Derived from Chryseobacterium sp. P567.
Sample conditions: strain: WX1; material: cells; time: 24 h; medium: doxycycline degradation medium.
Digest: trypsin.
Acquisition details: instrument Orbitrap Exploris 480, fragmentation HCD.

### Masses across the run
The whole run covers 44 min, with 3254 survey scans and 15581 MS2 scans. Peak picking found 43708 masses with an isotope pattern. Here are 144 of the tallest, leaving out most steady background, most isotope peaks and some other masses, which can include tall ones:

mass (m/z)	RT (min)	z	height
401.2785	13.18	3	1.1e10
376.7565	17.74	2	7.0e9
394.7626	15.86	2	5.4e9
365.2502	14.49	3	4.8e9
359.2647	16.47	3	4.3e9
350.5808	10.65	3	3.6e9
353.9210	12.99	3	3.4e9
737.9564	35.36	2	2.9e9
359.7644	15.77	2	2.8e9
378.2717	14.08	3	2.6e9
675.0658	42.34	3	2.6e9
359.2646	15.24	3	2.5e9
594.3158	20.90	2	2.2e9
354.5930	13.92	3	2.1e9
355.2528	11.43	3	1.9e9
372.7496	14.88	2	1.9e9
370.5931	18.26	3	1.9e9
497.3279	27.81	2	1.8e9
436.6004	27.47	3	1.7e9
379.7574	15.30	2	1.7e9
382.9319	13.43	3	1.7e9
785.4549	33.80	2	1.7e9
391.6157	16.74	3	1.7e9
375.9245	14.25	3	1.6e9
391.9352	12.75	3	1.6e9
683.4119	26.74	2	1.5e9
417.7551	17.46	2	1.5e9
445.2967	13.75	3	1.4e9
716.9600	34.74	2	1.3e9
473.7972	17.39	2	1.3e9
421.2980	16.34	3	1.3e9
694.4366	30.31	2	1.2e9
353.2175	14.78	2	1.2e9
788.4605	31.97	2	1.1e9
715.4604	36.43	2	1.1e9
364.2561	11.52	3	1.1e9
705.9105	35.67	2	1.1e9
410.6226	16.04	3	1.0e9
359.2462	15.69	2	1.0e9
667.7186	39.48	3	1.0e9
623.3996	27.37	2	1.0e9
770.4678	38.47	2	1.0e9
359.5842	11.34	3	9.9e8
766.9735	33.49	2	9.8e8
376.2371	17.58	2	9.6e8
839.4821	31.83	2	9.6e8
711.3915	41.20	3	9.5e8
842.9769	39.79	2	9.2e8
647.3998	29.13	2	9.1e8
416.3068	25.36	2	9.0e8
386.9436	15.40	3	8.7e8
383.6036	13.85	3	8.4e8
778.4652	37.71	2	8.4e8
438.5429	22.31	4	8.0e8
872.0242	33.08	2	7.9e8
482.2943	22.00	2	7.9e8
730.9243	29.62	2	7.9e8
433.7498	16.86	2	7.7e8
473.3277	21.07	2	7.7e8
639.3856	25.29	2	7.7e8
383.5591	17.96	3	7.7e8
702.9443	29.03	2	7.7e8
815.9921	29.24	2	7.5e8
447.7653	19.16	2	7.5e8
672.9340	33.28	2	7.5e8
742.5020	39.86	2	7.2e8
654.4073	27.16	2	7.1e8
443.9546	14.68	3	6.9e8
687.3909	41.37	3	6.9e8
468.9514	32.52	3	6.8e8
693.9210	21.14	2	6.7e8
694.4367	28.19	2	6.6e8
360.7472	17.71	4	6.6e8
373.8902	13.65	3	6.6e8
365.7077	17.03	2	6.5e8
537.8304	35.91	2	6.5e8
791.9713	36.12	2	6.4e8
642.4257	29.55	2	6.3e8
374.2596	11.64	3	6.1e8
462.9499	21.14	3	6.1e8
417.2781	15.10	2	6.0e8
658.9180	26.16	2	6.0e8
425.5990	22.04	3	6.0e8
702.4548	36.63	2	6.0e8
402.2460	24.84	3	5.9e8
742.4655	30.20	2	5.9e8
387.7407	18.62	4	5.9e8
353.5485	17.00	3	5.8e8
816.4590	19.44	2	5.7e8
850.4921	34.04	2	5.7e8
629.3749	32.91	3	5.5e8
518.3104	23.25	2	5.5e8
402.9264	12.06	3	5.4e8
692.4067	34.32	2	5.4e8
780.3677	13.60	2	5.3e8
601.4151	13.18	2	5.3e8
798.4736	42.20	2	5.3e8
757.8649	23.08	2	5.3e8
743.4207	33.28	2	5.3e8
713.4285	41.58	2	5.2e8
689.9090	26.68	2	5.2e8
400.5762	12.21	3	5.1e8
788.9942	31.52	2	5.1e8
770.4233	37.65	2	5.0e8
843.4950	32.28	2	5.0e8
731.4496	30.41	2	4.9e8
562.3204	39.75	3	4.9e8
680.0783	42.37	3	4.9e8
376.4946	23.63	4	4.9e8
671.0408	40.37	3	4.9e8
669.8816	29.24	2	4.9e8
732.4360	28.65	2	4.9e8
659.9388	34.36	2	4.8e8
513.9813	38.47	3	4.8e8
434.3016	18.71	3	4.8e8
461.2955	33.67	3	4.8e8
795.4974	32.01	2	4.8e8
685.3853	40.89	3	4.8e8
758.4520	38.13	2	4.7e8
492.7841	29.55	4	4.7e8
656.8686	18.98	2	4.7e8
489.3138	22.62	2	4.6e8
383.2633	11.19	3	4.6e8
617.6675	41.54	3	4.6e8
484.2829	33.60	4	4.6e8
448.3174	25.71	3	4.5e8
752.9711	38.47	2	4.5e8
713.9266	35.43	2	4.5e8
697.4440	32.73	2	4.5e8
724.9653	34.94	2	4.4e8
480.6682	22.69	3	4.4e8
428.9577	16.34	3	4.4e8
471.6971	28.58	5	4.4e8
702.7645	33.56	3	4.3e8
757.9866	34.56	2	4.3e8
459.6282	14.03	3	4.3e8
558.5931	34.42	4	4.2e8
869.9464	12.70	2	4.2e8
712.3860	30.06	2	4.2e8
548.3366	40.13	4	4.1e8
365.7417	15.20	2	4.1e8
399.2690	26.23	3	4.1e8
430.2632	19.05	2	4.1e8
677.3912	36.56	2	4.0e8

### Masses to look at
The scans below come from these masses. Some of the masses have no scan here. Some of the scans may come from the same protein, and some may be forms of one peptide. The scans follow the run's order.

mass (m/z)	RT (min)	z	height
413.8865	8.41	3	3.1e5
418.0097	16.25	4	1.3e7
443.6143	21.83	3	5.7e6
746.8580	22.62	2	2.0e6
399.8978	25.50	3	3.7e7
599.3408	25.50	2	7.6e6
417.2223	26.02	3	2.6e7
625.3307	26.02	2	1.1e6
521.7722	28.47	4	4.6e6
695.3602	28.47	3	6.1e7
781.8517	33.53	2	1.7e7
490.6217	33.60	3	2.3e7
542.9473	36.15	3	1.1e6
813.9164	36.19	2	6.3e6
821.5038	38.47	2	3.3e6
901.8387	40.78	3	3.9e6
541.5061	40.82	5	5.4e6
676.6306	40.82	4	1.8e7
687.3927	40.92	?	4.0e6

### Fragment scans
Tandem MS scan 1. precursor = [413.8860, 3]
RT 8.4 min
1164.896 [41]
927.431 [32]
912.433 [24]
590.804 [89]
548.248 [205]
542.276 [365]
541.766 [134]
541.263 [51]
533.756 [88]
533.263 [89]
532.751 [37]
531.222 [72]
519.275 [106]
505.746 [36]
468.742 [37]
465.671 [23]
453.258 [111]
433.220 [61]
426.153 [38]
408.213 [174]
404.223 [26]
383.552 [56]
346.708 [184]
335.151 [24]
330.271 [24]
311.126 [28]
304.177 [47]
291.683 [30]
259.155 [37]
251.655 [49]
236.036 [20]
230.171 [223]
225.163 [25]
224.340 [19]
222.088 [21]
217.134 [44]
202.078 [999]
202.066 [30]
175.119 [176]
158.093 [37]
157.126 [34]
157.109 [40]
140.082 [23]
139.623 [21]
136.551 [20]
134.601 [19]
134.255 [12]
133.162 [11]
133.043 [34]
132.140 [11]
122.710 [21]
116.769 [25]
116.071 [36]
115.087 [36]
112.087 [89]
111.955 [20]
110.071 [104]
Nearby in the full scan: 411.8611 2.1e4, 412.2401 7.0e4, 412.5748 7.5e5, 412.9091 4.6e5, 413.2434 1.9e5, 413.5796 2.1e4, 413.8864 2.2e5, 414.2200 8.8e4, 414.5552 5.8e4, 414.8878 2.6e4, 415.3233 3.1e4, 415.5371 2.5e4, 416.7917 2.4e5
Fragment matches: immonium R-NH3 (112.087) | immonium C(cam) (133.043) | y(1)-H2O (157.109) | y(1)-NH3 (158.093) | y(1) (175.119) | whole tag (230.171) | b(2) (304.177) | y(2) (335.151) | y(3)^2 (346.708) | y(4)^2 (404.223) | prec-NH3^3 (408.213) | b(3) (433.220) | b(5)^2 (453.258) | y(5)^2 (468.742) | b(4)-NH3 (531.222) | y(6)^2 (542.276) | b(4) (548.248)
Match: RFEDK(+229.16)C(+57.02)R
Probability correct: 99%
Protein: Pyruvate dehydrogenase E1 component subunit alpha (pdhA, A0A411DTJ5, Chryseobacterium indologenes)

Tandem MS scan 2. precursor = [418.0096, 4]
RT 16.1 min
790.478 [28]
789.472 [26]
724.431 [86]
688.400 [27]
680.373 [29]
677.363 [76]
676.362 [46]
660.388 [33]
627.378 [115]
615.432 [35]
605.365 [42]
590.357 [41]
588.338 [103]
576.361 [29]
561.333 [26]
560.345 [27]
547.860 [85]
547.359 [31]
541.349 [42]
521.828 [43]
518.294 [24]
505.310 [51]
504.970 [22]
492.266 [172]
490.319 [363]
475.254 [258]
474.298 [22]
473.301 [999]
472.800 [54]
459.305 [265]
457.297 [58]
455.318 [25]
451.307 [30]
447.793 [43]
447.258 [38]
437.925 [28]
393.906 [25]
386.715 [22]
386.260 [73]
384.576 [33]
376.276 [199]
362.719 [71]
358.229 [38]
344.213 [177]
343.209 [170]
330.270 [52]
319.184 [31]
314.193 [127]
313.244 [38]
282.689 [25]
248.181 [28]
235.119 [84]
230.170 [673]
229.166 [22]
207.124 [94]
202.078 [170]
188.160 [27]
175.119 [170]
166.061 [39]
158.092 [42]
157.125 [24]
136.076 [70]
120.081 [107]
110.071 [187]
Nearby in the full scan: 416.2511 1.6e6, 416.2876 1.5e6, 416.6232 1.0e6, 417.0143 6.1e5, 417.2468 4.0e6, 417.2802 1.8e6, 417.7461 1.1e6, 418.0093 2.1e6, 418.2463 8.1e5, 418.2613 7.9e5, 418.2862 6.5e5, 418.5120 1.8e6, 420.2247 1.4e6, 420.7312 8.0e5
Fragment matches: immonium H (110.071) | PH-CO internal (207.124) | whole tag (230.170) | PH internal (235.119) | y(3)^2 (314.193) | b(1) (344.213) | y(4)^2 (362.719) | y(1) (376.276) | b(6)^3 (393.906) | a(2) (447.258) | K(+229.16)P internal (455.318) | b(4)^2 (473.301) | b(2) (475.254) | y(2) (490.319) | b(5)^2 (521.828) | y(5)^2 (541.349) | a(3) (560.345) | b(3) (588.338) | b(6)^2 (590.357) | y(3) (627.378) | y(4) (724.431)
Match: (+229.16)-NMLK(+229.16)PHNK(+229.16)
Probability correct: 99%
Protein: Aspartate ammonia-lyase (aspA, A0A411DQZ0, Chryseobacterium indologenes)

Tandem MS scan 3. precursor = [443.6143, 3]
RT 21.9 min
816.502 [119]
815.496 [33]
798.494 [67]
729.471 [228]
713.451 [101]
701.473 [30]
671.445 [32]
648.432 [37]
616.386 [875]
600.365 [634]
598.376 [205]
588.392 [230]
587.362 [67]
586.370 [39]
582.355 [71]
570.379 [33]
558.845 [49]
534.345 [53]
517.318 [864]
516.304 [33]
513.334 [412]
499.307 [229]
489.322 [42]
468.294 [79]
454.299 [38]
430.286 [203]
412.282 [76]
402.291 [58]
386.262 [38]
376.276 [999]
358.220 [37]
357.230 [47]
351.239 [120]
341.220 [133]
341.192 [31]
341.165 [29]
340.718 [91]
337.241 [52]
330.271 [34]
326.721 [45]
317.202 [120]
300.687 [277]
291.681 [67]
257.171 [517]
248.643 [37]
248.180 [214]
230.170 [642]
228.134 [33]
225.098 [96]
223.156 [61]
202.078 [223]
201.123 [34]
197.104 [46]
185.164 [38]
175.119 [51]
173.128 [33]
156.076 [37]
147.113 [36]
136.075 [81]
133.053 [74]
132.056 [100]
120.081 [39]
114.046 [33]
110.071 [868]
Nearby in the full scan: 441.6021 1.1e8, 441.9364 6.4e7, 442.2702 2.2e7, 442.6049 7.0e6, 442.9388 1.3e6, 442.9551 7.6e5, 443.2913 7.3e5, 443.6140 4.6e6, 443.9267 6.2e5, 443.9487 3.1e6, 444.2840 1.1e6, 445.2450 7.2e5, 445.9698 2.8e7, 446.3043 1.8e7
Fragment matches: immonium H (110.071) | IS-CO internal (173.128) | SH-CO internal (197.104) | IS internal (201.123) | SH internal (225.098) | whole tag (230.170) | y(2)^2 (257.171) | y(3)-H2O^2 (291.681) | y(3)^2 (300.687) | b(1) (317.202) | y(4)^2 (357.230) | y(1) (376.276) | a(2) (402.291) | b(2) (430.286) | a(3) (489.322) | b(3)-H2O (499.307) | y(2) (513.334) | b(3) (517.318) | y(3)-H2O (582.355) | a(4) (588.392) | b(4)-H2O (598.376) | y(3) (600.365) | b(4) (616.386) | a(5) (701.473) | y(4) (713.451) | b(5) (729.471) | b(6)-H2O (798.494) | b(6) (816.502)
Match: (+229.16)-SISVISHK(+229.16)
Probability correct: 99%
Protein: TonB-dependent siderophore receptor (EU348_12360, A0A411DNI3, Chryseobacterium indologenes)

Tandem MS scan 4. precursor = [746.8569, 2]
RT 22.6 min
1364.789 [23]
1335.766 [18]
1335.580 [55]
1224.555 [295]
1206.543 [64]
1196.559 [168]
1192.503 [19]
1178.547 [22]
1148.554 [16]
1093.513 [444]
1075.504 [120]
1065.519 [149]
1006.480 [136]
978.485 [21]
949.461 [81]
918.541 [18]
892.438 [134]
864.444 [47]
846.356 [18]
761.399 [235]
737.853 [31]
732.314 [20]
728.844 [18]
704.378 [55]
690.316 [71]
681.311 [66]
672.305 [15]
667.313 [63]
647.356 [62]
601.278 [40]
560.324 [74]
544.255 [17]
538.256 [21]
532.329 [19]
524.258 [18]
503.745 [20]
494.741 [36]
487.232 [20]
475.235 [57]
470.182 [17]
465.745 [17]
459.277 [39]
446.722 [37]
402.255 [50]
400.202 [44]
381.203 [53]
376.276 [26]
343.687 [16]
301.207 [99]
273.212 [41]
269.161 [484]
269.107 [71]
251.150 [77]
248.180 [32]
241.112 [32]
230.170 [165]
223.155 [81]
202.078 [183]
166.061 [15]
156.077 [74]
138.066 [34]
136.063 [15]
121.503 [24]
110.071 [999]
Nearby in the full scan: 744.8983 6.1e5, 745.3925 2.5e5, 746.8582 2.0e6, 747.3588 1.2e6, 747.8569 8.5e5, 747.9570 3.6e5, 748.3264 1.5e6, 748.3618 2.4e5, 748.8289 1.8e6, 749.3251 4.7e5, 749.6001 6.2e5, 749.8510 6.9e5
Fragment matches: immonium H (110.071) | whole tag (230.170) | MH-CO internal (241.112) | y(2)-H2O (251.150) | MH internal (269.107) | y(2) (269.161) | a(1) (273.212) | b(1) (301.207) | y(3) (400.202) | b(2) (402.255) | b(3) (459.277) | y(4) (487.232) | a(4) (532.329) | y(5) (544.255) | b(4) (560.324) | y(6) (601.278) | b(5) (647.356) | b(13)-H2O^2 (672.305) | b(13)^2 (681.311) | b(6) (704.378) | y(7) (732.314) | prec-H2O^2 (737.853) | b(7) (761.399) | y(9) (846.356) | a(8) (864.444) | b(8) (892.438) | b(9) (949.461) | a(10) (978.485) | b(10) (1006.480) | a(11) (1065.519) | b(11)-H2O (1075.504) | b(11) (1093.513) | y(13) (1192.503) | a(12) (1196.559) | b(12)-H2O (1206.543) | b(12) (1224.555)
Match: (+229.16)-ATGTSGGMGGSMHI
Probability correct: 99%
Protein: Pyruvate dehydrogenase E1 component subunit alpha (pdhA, A0A411DTJ5, Chryseobacterium indologenes)

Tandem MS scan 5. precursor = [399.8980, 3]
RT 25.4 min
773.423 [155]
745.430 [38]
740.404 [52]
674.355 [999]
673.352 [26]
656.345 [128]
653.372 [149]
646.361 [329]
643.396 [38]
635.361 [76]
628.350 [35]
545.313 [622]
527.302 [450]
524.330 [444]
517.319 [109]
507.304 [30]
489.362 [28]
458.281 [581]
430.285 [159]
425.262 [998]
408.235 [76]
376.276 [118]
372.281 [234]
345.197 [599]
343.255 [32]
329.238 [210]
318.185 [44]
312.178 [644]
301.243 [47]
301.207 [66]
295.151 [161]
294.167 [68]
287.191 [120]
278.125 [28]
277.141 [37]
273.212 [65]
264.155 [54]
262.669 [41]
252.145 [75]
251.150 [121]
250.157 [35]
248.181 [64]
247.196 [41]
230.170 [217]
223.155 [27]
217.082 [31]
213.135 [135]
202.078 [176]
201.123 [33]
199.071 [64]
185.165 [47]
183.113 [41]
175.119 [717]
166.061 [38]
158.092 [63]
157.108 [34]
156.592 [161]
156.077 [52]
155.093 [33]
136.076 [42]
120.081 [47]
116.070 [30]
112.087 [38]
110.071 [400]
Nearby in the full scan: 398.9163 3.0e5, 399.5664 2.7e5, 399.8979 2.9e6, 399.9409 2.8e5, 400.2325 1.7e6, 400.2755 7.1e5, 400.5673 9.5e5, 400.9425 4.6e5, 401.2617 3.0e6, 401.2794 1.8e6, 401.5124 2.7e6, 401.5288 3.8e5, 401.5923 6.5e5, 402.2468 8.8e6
Fragment matches: immonium H (110.071) | immonium R-NH3 (112.087) | y(2)^2 (156.592) | y(1)-H2O (157.108) | y(1)-NH3 (158.092) | y(1) (175.119) | LS-H2O internal (183.113) | SE-H2O internal (199.071) | LS internal (201.123) | y(3)^2 (213.135) | SE internal (217.082) | LH-CO internal (223.155) | whole tag (230.170) | LH internal (251.150) | y(4)^2 (262.669) | y(2)-H2O (294.167) | y(2)-NH3 (295.151) | y(2) (312.178) | y(5)-H2O^2 (318.185) | b(1) (345.197) | y(3)-NH3 (408.235) | y(3) (425.262) | a(2) (430.285) | b(2) (458.281) | y(4)-NH3 (507.304) | a(3) (517.319) | y(4) (524.330) | b(3)-H2O (527.302) | b(3) (545.313) | y(5)-H2O (635.361) | a(4) (646.361) | y(5) (653.372) | b(4)-H2O (656.345) | b(4) (674.355) | y(6) (740.404) | a(5) (745.430) | b(5) (773.423)
Match: (+229.16)-DLSEVLHR
Probability correct: 99%
Protein: Uridine kinase (EG352_04290, A0A1Z3W123, Chryseobacterium indologenes)

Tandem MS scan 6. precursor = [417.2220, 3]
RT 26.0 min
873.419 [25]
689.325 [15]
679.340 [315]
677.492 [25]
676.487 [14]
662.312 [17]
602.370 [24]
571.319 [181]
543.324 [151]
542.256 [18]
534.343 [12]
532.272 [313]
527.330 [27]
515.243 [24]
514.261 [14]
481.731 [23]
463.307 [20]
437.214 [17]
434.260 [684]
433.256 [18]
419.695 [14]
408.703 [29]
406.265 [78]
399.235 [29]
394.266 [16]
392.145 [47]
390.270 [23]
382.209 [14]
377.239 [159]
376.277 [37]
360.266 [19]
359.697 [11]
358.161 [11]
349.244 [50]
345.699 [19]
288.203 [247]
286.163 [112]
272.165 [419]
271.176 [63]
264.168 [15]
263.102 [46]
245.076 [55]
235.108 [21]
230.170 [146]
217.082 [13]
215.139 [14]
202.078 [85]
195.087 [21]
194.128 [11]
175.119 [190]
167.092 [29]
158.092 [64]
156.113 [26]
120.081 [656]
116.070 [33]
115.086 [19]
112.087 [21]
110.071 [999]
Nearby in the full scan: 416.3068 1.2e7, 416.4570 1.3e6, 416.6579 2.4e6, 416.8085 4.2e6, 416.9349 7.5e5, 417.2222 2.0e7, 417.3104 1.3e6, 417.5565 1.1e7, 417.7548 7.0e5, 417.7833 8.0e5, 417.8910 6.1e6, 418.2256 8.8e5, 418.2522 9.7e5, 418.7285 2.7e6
Fragment matches: immonium H (110.071) | immonium R-NH3 (112.087) | immonium F (120.081) | y(1)-NH3 (158.092) | GH-CO internal (167.092) | y(1) (175.119) | GH internal (195.087) | DE-CO internal (217.082) | whole tag (230.170) | FD-CO internal (235.108) | DE internal (245.076) | FD internal (263.102) | y(2)-NH3 (271.176) | b(3)^2 (286.163) | y(2) (288.203) | a(1) (349.244) | DEL internal (358.161) | b(4)^2 (359.697) | b(1) (377.239) | FDE internal (392.145) | y(3)-H2O (399.235) | a(2) (406.265) | y(6)^2 (408.703) | b(2) (434.260) | y(7)^2 (437.214) | b(6)^2 (481.731) | y(4)-H2O (514.261) | y(4)-NH3 (515.243) | y(4) (532.272) | a(3) (543.324) | b(3) (571.319) | y(5)-NH3 (662.312) | y(5) (679.340) | y(7) (873.419)
Match: (+229.16)-FGHFDELR
Probability correct: 99%
Protein: Peptidyl-prolyl cis-trans isomerase (EU348_21220, A0A411DTB1, Chryseobacterium indologenes)

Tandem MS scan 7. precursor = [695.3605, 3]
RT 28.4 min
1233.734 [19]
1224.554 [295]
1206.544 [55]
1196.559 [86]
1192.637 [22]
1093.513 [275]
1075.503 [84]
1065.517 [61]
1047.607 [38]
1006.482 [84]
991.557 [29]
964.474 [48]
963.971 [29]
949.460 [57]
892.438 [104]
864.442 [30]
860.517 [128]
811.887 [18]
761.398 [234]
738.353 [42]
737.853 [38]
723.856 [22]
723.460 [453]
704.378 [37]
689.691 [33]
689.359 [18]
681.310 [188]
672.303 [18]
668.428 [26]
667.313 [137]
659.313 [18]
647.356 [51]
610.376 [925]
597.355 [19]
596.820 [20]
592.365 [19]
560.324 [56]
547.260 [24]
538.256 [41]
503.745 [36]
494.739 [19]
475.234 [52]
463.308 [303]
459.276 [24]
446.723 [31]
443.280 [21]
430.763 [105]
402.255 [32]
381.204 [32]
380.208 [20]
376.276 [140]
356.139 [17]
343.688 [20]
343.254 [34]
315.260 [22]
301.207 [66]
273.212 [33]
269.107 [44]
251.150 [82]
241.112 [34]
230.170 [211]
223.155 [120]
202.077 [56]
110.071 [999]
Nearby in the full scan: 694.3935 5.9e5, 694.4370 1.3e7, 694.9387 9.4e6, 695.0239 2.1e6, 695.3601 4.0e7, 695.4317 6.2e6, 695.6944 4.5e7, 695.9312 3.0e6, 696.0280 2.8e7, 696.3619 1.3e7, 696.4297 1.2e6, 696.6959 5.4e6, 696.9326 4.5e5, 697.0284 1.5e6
Against scan 4, the neutral mass is about 591.36 Da heavier. Recurring here: scan 4's b(6), b(7), b(8), b(9), b(10), b(11), b(12) and b(13)^2. Moved by the same mass: scan 4's y(2) to 860.517 (y(5) here), y(3) to 991.557 (y(6) here), y(6) to 1192.637 (y(9) here).
Fragment matches: immonium H (110.071) | y(2)-H2O^2 (223.155) | whole tag (230.170) | MH-CO internal (241.112) | HI internal (251.150) | MH internal (269.107) | a(1) (273.212) | b(1) (301.207) | SMH internal (356.139) | y(1) (376.276) | b(2) (402.255) | y(5)^2 (430.763) | b(3) (459.276) | y(2) (463.308) | b(4) (560.324) | y(3)-H2O (592.365) | y(9)^2 (596.820) | y(3) (610.376) | b(5) (647.356) | b(13)-H2O^2 (672.303) | b(13)^2 (681.310) | prec-H2O^3 (689.359) | prec-NH3^3 (689.691) | b(6) (704.378) | y(4) (723.460) | b(14)^2 (737.853) | b(14)^2 iso1 (738.353) | b(7) (761.398) | y(5) (860.517) | a(8) (864.442) | b(8) (892.438) | b(9) (949.460) | y(6) (991.557) | b(10) (1006.482) | a(11) (1065.517) | b(11)-H2O (1075.503) | b(11) (1093.513) | y(9) (1192.637) | a(12) (1196.559) | b(12)-H2O (1206.544) | b(12) (1224.554)
Match: (+229.16)-ATGTSGGMGGSMHIFSK(+229.16)
Probability correct: 99%
Protein: Pyruvate dehydrogenase E1 component subunit alpha (pdhA, A0A411DTJ5, Chryseobacterium indologenes)

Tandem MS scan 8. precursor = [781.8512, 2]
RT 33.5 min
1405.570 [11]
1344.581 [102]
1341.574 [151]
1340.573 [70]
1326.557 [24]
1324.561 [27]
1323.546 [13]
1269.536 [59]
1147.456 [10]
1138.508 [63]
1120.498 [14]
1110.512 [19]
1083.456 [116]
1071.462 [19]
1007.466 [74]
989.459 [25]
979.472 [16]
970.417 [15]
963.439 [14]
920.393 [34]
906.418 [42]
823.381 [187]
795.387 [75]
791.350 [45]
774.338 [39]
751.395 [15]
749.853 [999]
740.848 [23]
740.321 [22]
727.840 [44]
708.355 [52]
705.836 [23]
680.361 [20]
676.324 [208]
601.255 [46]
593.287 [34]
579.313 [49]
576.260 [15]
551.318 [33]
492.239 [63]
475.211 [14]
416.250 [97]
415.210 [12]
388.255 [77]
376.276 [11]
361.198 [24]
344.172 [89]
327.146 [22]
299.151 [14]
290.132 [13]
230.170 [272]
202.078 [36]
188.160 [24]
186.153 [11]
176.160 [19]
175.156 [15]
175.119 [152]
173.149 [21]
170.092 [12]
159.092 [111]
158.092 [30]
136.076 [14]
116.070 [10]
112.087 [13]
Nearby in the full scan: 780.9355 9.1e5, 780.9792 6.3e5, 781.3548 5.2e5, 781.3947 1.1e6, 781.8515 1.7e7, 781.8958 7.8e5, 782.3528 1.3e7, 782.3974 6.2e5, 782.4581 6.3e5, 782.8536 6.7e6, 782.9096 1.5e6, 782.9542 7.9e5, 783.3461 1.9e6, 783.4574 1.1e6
Fragment matches: immonium R-NH3 (112.087) | immonium Y (136.076) | y(1)-NH3 (158.092) | immonium W (159.092) | y(1) (175.119) | whole tag (230.170) | y(2)-NH3 (344.172) | y(2) (361.198) | a(1) (388.255) | b(1) (416.250) | y(3)-NH3 (475.211) | y(3) (492.239) | a(2) (551.318) | y(4)-NH3 (576.260) | b(2) (579.313) | y(4) (593.287) | y(5)-CH4SO (676.324) | a(3) (680.361) | b(3) (708.355) | y(5) (740.321) | prec-CH4SO^2 (749.853) | y(6)-CH4SO (791.350) | a(4) (795.387) | b(4) (823.381) | b(5)-CH4SO (906.418) | y(7)-CH4SO (920.393) | b(5) (970.417) | b(6)-CH4SO (1007.466) | b(6) (1071.462) | y(8)-CH4SO (1083.456) | b(7)-CH4SO (1138.508) | y(8) (1147.456)
Match: (+229.16)-WYEDM(+15.99)TMWR
Probability correct: 99%
Protein: Pyruvate dehydrogenase E1 component subunit alpha (pdhA, A0A411DTJ5, Chryseobacterium indologenes)

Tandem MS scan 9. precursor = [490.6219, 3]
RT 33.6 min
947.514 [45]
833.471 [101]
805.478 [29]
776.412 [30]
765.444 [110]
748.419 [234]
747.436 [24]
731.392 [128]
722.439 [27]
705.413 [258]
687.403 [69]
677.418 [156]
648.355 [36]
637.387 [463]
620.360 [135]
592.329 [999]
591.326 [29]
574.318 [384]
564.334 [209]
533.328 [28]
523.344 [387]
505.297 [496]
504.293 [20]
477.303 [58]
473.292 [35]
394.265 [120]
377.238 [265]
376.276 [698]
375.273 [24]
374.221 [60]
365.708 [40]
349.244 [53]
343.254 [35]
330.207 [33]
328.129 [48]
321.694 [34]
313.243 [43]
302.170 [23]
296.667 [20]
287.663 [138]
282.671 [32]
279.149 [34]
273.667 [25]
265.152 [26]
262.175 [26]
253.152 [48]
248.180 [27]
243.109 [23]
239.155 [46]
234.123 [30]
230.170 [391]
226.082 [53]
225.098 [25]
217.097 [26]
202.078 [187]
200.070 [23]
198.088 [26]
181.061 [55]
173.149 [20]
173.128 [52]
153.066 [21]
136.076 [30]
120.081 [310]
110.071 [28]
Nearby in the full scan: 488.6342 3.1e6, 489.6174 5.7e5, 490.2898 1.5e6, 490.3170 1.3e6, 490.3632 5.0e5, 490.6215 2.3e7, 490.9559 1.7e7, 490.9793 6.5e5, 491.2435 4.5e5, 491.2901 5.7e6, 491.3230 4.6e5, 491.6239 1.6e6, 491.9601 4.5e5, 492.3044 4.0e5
Fragment matches: immonium F (120.081) | whole tag (230.170) | QN internal (243.109) | y(2)^2 (262.175) | a(1) (349.244) | y(1) (376.276) | b(1) (377.238) | a(2) (477.303) | b(2) (505.297) | y(2) (523.344) | a(3) (564.334) | b(3)-H2O (574.318) | b(3) (592.329) | y(3)-NH3 (620.360) | y(3) (637.387) | a(4) (677.418) | b(4)-H2O (687.403) | b(4) (705.413) | y(4)-H2O (747.436) | y(4)-NH3 (748.419) | y(4) (765.444) | a(5) (805.478) | b(5) (833.471) | b(6) (947.514)
Match: (+229.16)-FQSLQNFK(+229.16)
Probability correct: 99%
Protein: TonB-dependent receptor (EU348_09340, A0A411DM63, Chryseobacterium indologenes)

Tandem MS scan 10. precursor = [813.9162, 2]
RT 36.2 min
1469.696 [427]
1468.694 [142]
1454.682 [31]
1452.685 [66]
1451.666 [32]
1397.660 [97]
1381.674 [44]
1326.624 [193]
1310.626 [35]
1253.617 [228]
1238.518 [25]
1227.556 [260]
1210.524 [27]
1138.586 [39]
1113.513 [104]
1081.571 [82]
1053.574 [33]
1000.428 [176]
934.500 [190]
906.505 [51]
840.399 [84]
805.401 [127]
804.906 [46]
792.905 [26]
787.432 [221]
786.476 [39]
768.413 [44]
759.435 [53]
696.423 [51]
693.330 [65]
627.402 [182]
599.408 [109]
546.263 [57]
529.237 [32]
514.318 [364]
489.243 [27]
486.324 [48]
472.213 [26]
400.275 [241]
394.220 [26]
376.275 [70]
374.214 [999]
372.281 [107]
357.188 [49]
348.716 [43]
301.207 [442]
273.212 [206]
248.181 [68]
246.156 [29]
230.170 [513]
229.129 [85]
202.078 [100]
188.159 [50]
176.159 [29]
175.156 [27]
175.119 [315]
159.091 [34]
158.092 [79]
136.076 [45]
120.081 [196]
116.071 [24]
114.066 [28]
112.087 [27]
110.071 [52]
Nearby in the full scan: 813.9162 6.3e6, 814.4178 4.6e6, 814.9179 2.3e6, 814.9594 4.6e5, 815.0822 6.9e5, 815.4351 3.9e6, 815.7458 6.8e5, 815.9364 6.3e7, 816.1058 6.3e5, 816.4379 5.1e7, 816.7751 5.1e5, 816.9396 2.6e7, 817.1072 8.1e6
Fragment matches: immonium R-NH3 (112.087) | immonium F (120.081) | y(1)-NH3 (158.092) | y(1) (175.119) | y(2)-NH3 (229.129) | whole tag (230.170) | y(2) (246.156) | a(1) (273.212) | b(1) (301.207) | y(4)-NH3 (357.188) | a(2) (372.281) | y(4) (374.214) | b(2) (400.275) | y(5)-NH3 (472.213) | a(3) (486.324) | y(5) (489.243) | b(3) (514.318) | y(6)-NH3 (529.237) | y(6) (546.263) | a(4) (599.408) | b(4) (627.402) | y(7) (693.330) | a(5) (759.435) | b(5) (787.432) | prec-H2O^2 (804.906) | prec-NH3^2 (805.401) | y(8) (840.399) | a(6) (906.505) | b(6) (934.500) | y(9) (1000.428) | a(7) (1053.574) | b(7) (1081.571) | y(10) (1113.513) | b(8) (1138.586) | y(11)-NH3 (1210.524) | y(11) (1227.556) | b(9) (1253.617) | y(12) (1326.624) | b(11) (1381.674)
Match: (+229.16)-AVNIC(+57.02)FFGDGAAR
Probability correct: 99%
Protein: Pyruvate dehydrogenase E1 component subunit alpha (pdhA, A0A411DTJ5, Chryseobacterium indologenes)

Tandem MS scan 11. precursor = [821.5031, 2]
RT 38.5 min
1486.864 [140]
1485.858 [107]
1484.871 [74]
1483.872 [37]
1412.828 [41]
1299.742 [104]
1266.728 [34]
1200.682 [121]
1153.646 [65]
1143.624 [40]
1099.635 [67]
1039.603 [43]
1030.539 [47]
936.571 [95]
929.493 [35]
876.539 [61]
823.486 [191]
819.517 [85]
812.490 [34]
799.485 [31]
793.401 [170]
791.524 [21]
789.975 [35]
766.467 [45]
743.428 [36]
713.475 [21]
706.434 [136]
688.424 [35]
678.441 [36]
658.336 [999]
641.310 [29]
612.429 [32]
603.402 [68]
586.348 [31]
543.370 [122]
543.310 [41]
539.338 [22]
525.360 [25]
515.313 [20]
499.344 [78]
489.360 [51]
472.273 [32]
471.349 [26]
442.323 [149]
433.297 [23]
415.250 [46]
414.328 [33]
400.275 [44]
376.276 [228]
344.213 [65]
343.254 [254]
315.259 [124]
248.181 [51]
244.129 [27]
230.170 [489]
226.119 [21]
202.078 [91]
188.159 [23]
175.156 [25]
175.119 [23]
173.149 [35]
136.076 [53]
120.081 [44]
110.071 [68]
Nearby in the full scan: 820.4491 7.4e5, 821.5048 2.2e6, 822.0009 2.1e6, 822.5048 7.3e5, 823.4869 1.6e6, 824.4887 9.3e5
Fragment matches: immonium Y (136.076) | whole tag (230.170) | a(1) (315.259) | b(1) (343.254) | y(1) (376.276) | a(2) (414.328) | b(2) (442.323) | y(2)-H2O (471.349) | y(2) (489.360) | b(3)-H2O (525.360) | b(3) (543.370) | y(3) (603.402) | a(4) (678.441) | b(4)-H2O (688.424) | b(4) (706.434) | y(4) (766.467) | a(5) (791.524) | prec-H2O^2 (812.490) | b(5) (819.517) | y(5) (823.486) | b(6) (876.539) | y(6) (936.571) | b(7) (1039.603) | y(7) (1099.635) | b(8) (1153.646) | y(8) (1200.682) | b(9) (1266.728) | y(9) (1299.742)
Match: (+229.16)-LVTYIGYNIK(+229.16)
Probability correct: 99%
Protein: TonB-dependent receptor (EU348_09340, A0A411DM63, Chryseobacterium indologenes)

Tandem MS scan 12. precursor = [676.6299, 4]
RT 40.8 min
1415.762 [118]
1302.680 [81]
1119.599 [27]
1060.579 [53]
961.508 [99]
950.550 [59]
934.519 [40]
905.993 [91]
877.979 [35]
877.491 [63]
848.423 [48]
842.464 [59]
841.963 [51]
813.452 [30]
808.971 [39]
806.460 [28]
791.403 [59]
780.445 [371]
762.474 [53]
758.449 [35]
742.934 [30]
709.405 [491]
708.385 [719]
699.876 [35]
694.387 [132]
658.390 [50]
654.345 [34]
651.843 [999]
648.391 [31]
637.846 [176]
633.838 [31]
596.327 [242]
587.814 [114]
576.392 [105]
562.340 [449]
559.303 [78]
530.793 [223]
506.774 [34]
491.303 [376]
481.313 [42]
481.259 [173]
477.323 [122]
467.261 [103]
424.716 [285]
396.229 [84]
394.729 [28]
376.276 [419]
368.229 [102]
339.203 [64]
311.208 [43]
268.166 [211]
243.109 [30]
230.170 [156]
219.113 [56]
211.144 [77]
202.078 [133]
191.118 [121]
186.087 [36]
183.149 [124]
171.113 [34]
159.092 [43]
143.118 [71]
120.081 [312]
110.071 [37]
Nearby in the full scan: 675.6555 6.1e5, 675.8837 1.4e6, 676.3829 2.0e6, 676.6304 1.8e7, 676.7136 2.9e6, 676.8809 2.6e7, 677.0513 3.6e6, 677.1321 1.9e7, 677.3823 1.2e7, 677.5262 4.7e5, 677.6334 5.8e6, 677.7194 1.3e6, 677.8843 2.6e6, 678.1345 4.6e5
Fragment matches: immonium H (110.071) | immonium F (120.081) | GI-CO internal (143.118) | GI internal (171.113) | IP-CO internal (183.149) | GQ internal (186.087) | AF-CO internal (191.118) | IP internal (211.144) | AF internal (219.113) | whole tag (230.170) | GGQ internal (243.109) | PLG internal (268.166) | QIP internal (339.203) | y(1) (376.276) | b(6)^2 (424.716) | y(7)-NH3^2 (467.261) | b(7)^2 (481.259) | y(2) (491.303) | b(8)^2 (530.793) | b(9)^2 (559.303) | y(3) (562.340) | b(10)^2 (587.814) | b(11)^2 (651.843) | b(4) (654.345) | b(12)-NH3^2 (699.876) | b(12)^2 (708.385) | y(4) (709.405) | y(5) (780.445) | b(5) (791.403) | b(14)^2 (813.452) | b(15)^2 (841.963) | b(15)^2 iso1 (842.464) | b(6) (848.423) | b(16)^2 (877.491) | b(17)^2 (905.993) | y(7) (950.550) | b(7) (961.508) | b(8) (1060.579) | b(11) (1302.680) | b(12) (1415.762)
Match: (+229.16)-FYGGHGIVGGQIPLGAGIAFADK(+229.16)
Probability correct: 99%
Protein: Pyruvate dehydrogenase E1 component subunit alpha (pdhA, A0A411DTJ5, Chryseobacterium indologenes)

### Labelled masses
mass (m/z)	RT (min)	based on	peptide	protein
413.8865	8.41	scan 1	RFEDK(+229.16)C(+57.02)R	pdhA
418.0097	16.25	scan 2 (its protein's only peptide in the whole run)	(+229.16)-NMLK(+229.16)PHNK(+229.16)	aspA (rests on one peptide)
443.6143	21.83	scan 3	(+229.16)-SISVISHK(+229.16)	TonB-dependent siderophore receptor (A0A411DNI3)
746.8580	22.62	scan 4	(+229.16)-ATGTSGGMGGSMHI	pdhA
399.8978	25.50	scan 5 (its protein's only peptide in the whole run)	(+229.16)-DLSEVLHR	Uridine kinase (A0A1Z3W123) (rests on one peptide)
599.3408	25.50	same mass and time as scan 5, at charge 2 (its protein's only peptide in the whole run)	(+229.16)-DLSEVLHR	Uridine kinase (A0A1Z3W123) (rests on one peptide)
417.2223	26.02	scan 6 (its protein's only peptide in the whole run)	(+229.16)-FGHFDELR	Peptidyl-prolyl cis-trans isomerase (A0A411DTB1) (rests on one peptide)
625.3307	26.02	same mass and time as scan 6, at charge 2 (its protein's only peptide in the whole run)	(+229.16)-FGHFDELR	Peptidyl-prolyl cis-trans isomerase (A0A411DTB1) (rests on one peptide)
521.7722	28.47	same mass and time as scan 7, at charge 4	(+229.16)-ATGTSGGMGGSMHIFSK(+229.16)	pdhA
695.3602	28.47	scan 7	(+229.16)-ATGTSGGMGGSMHIFSK(+229.16)	pdhA
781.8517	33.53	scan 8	(+229.16)-WYEDM(+15.99)TMWR	pdhA
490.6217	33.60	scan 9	(+229.16)-FQSLQNFK(+229.16)	TonB-dependent receptor (A0A411DM63)
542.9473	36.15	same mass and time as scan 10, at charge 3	(+229.16)-AVNIC(+57.02)FFGDGAAR	pdhA
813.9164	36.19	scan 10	(+229.16)-AVNIC(+57.02)FFGDGAAR	pdhA
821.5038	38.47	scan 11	(+229.16)-LVTYIGYNIK(+229.16)	TonB-dependent receptor (A0A411DM63)
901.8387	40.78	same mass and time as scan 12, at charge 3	(+229.16)-FYGGHGIVGGQIPLGAGIAFADK(+229.16)	pdhA
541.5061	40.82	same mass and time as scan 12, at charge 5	(+229.16)-FYGGHGIVGGQIPLGAGIAFADK(+229.16)	pdhA
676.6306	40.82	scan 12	(+229.16)-FYGGHGIVGGQIPLGAGIAFADK(+229.16)	pdhA
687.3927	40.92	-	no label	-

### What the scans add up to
- Scans 1, 4, 7, 8, 10 and 12: 6 peptides of Pyruvate dehydrogenase E1 component subunit alpha (pdhA, A0A411DTJ5, Chryseobacterium indologenes). These scans cover residues 12-27, 91-107, 111-133 and 139-151 of its 333 residues.
- Scans 9 and 11: 2 peptides of TonB-dependent receptor (EU348_09340, A0A411DM63, Chryseobacterium indologenes). These scans cover residues 636-645 and 651-658 of its 736 residues.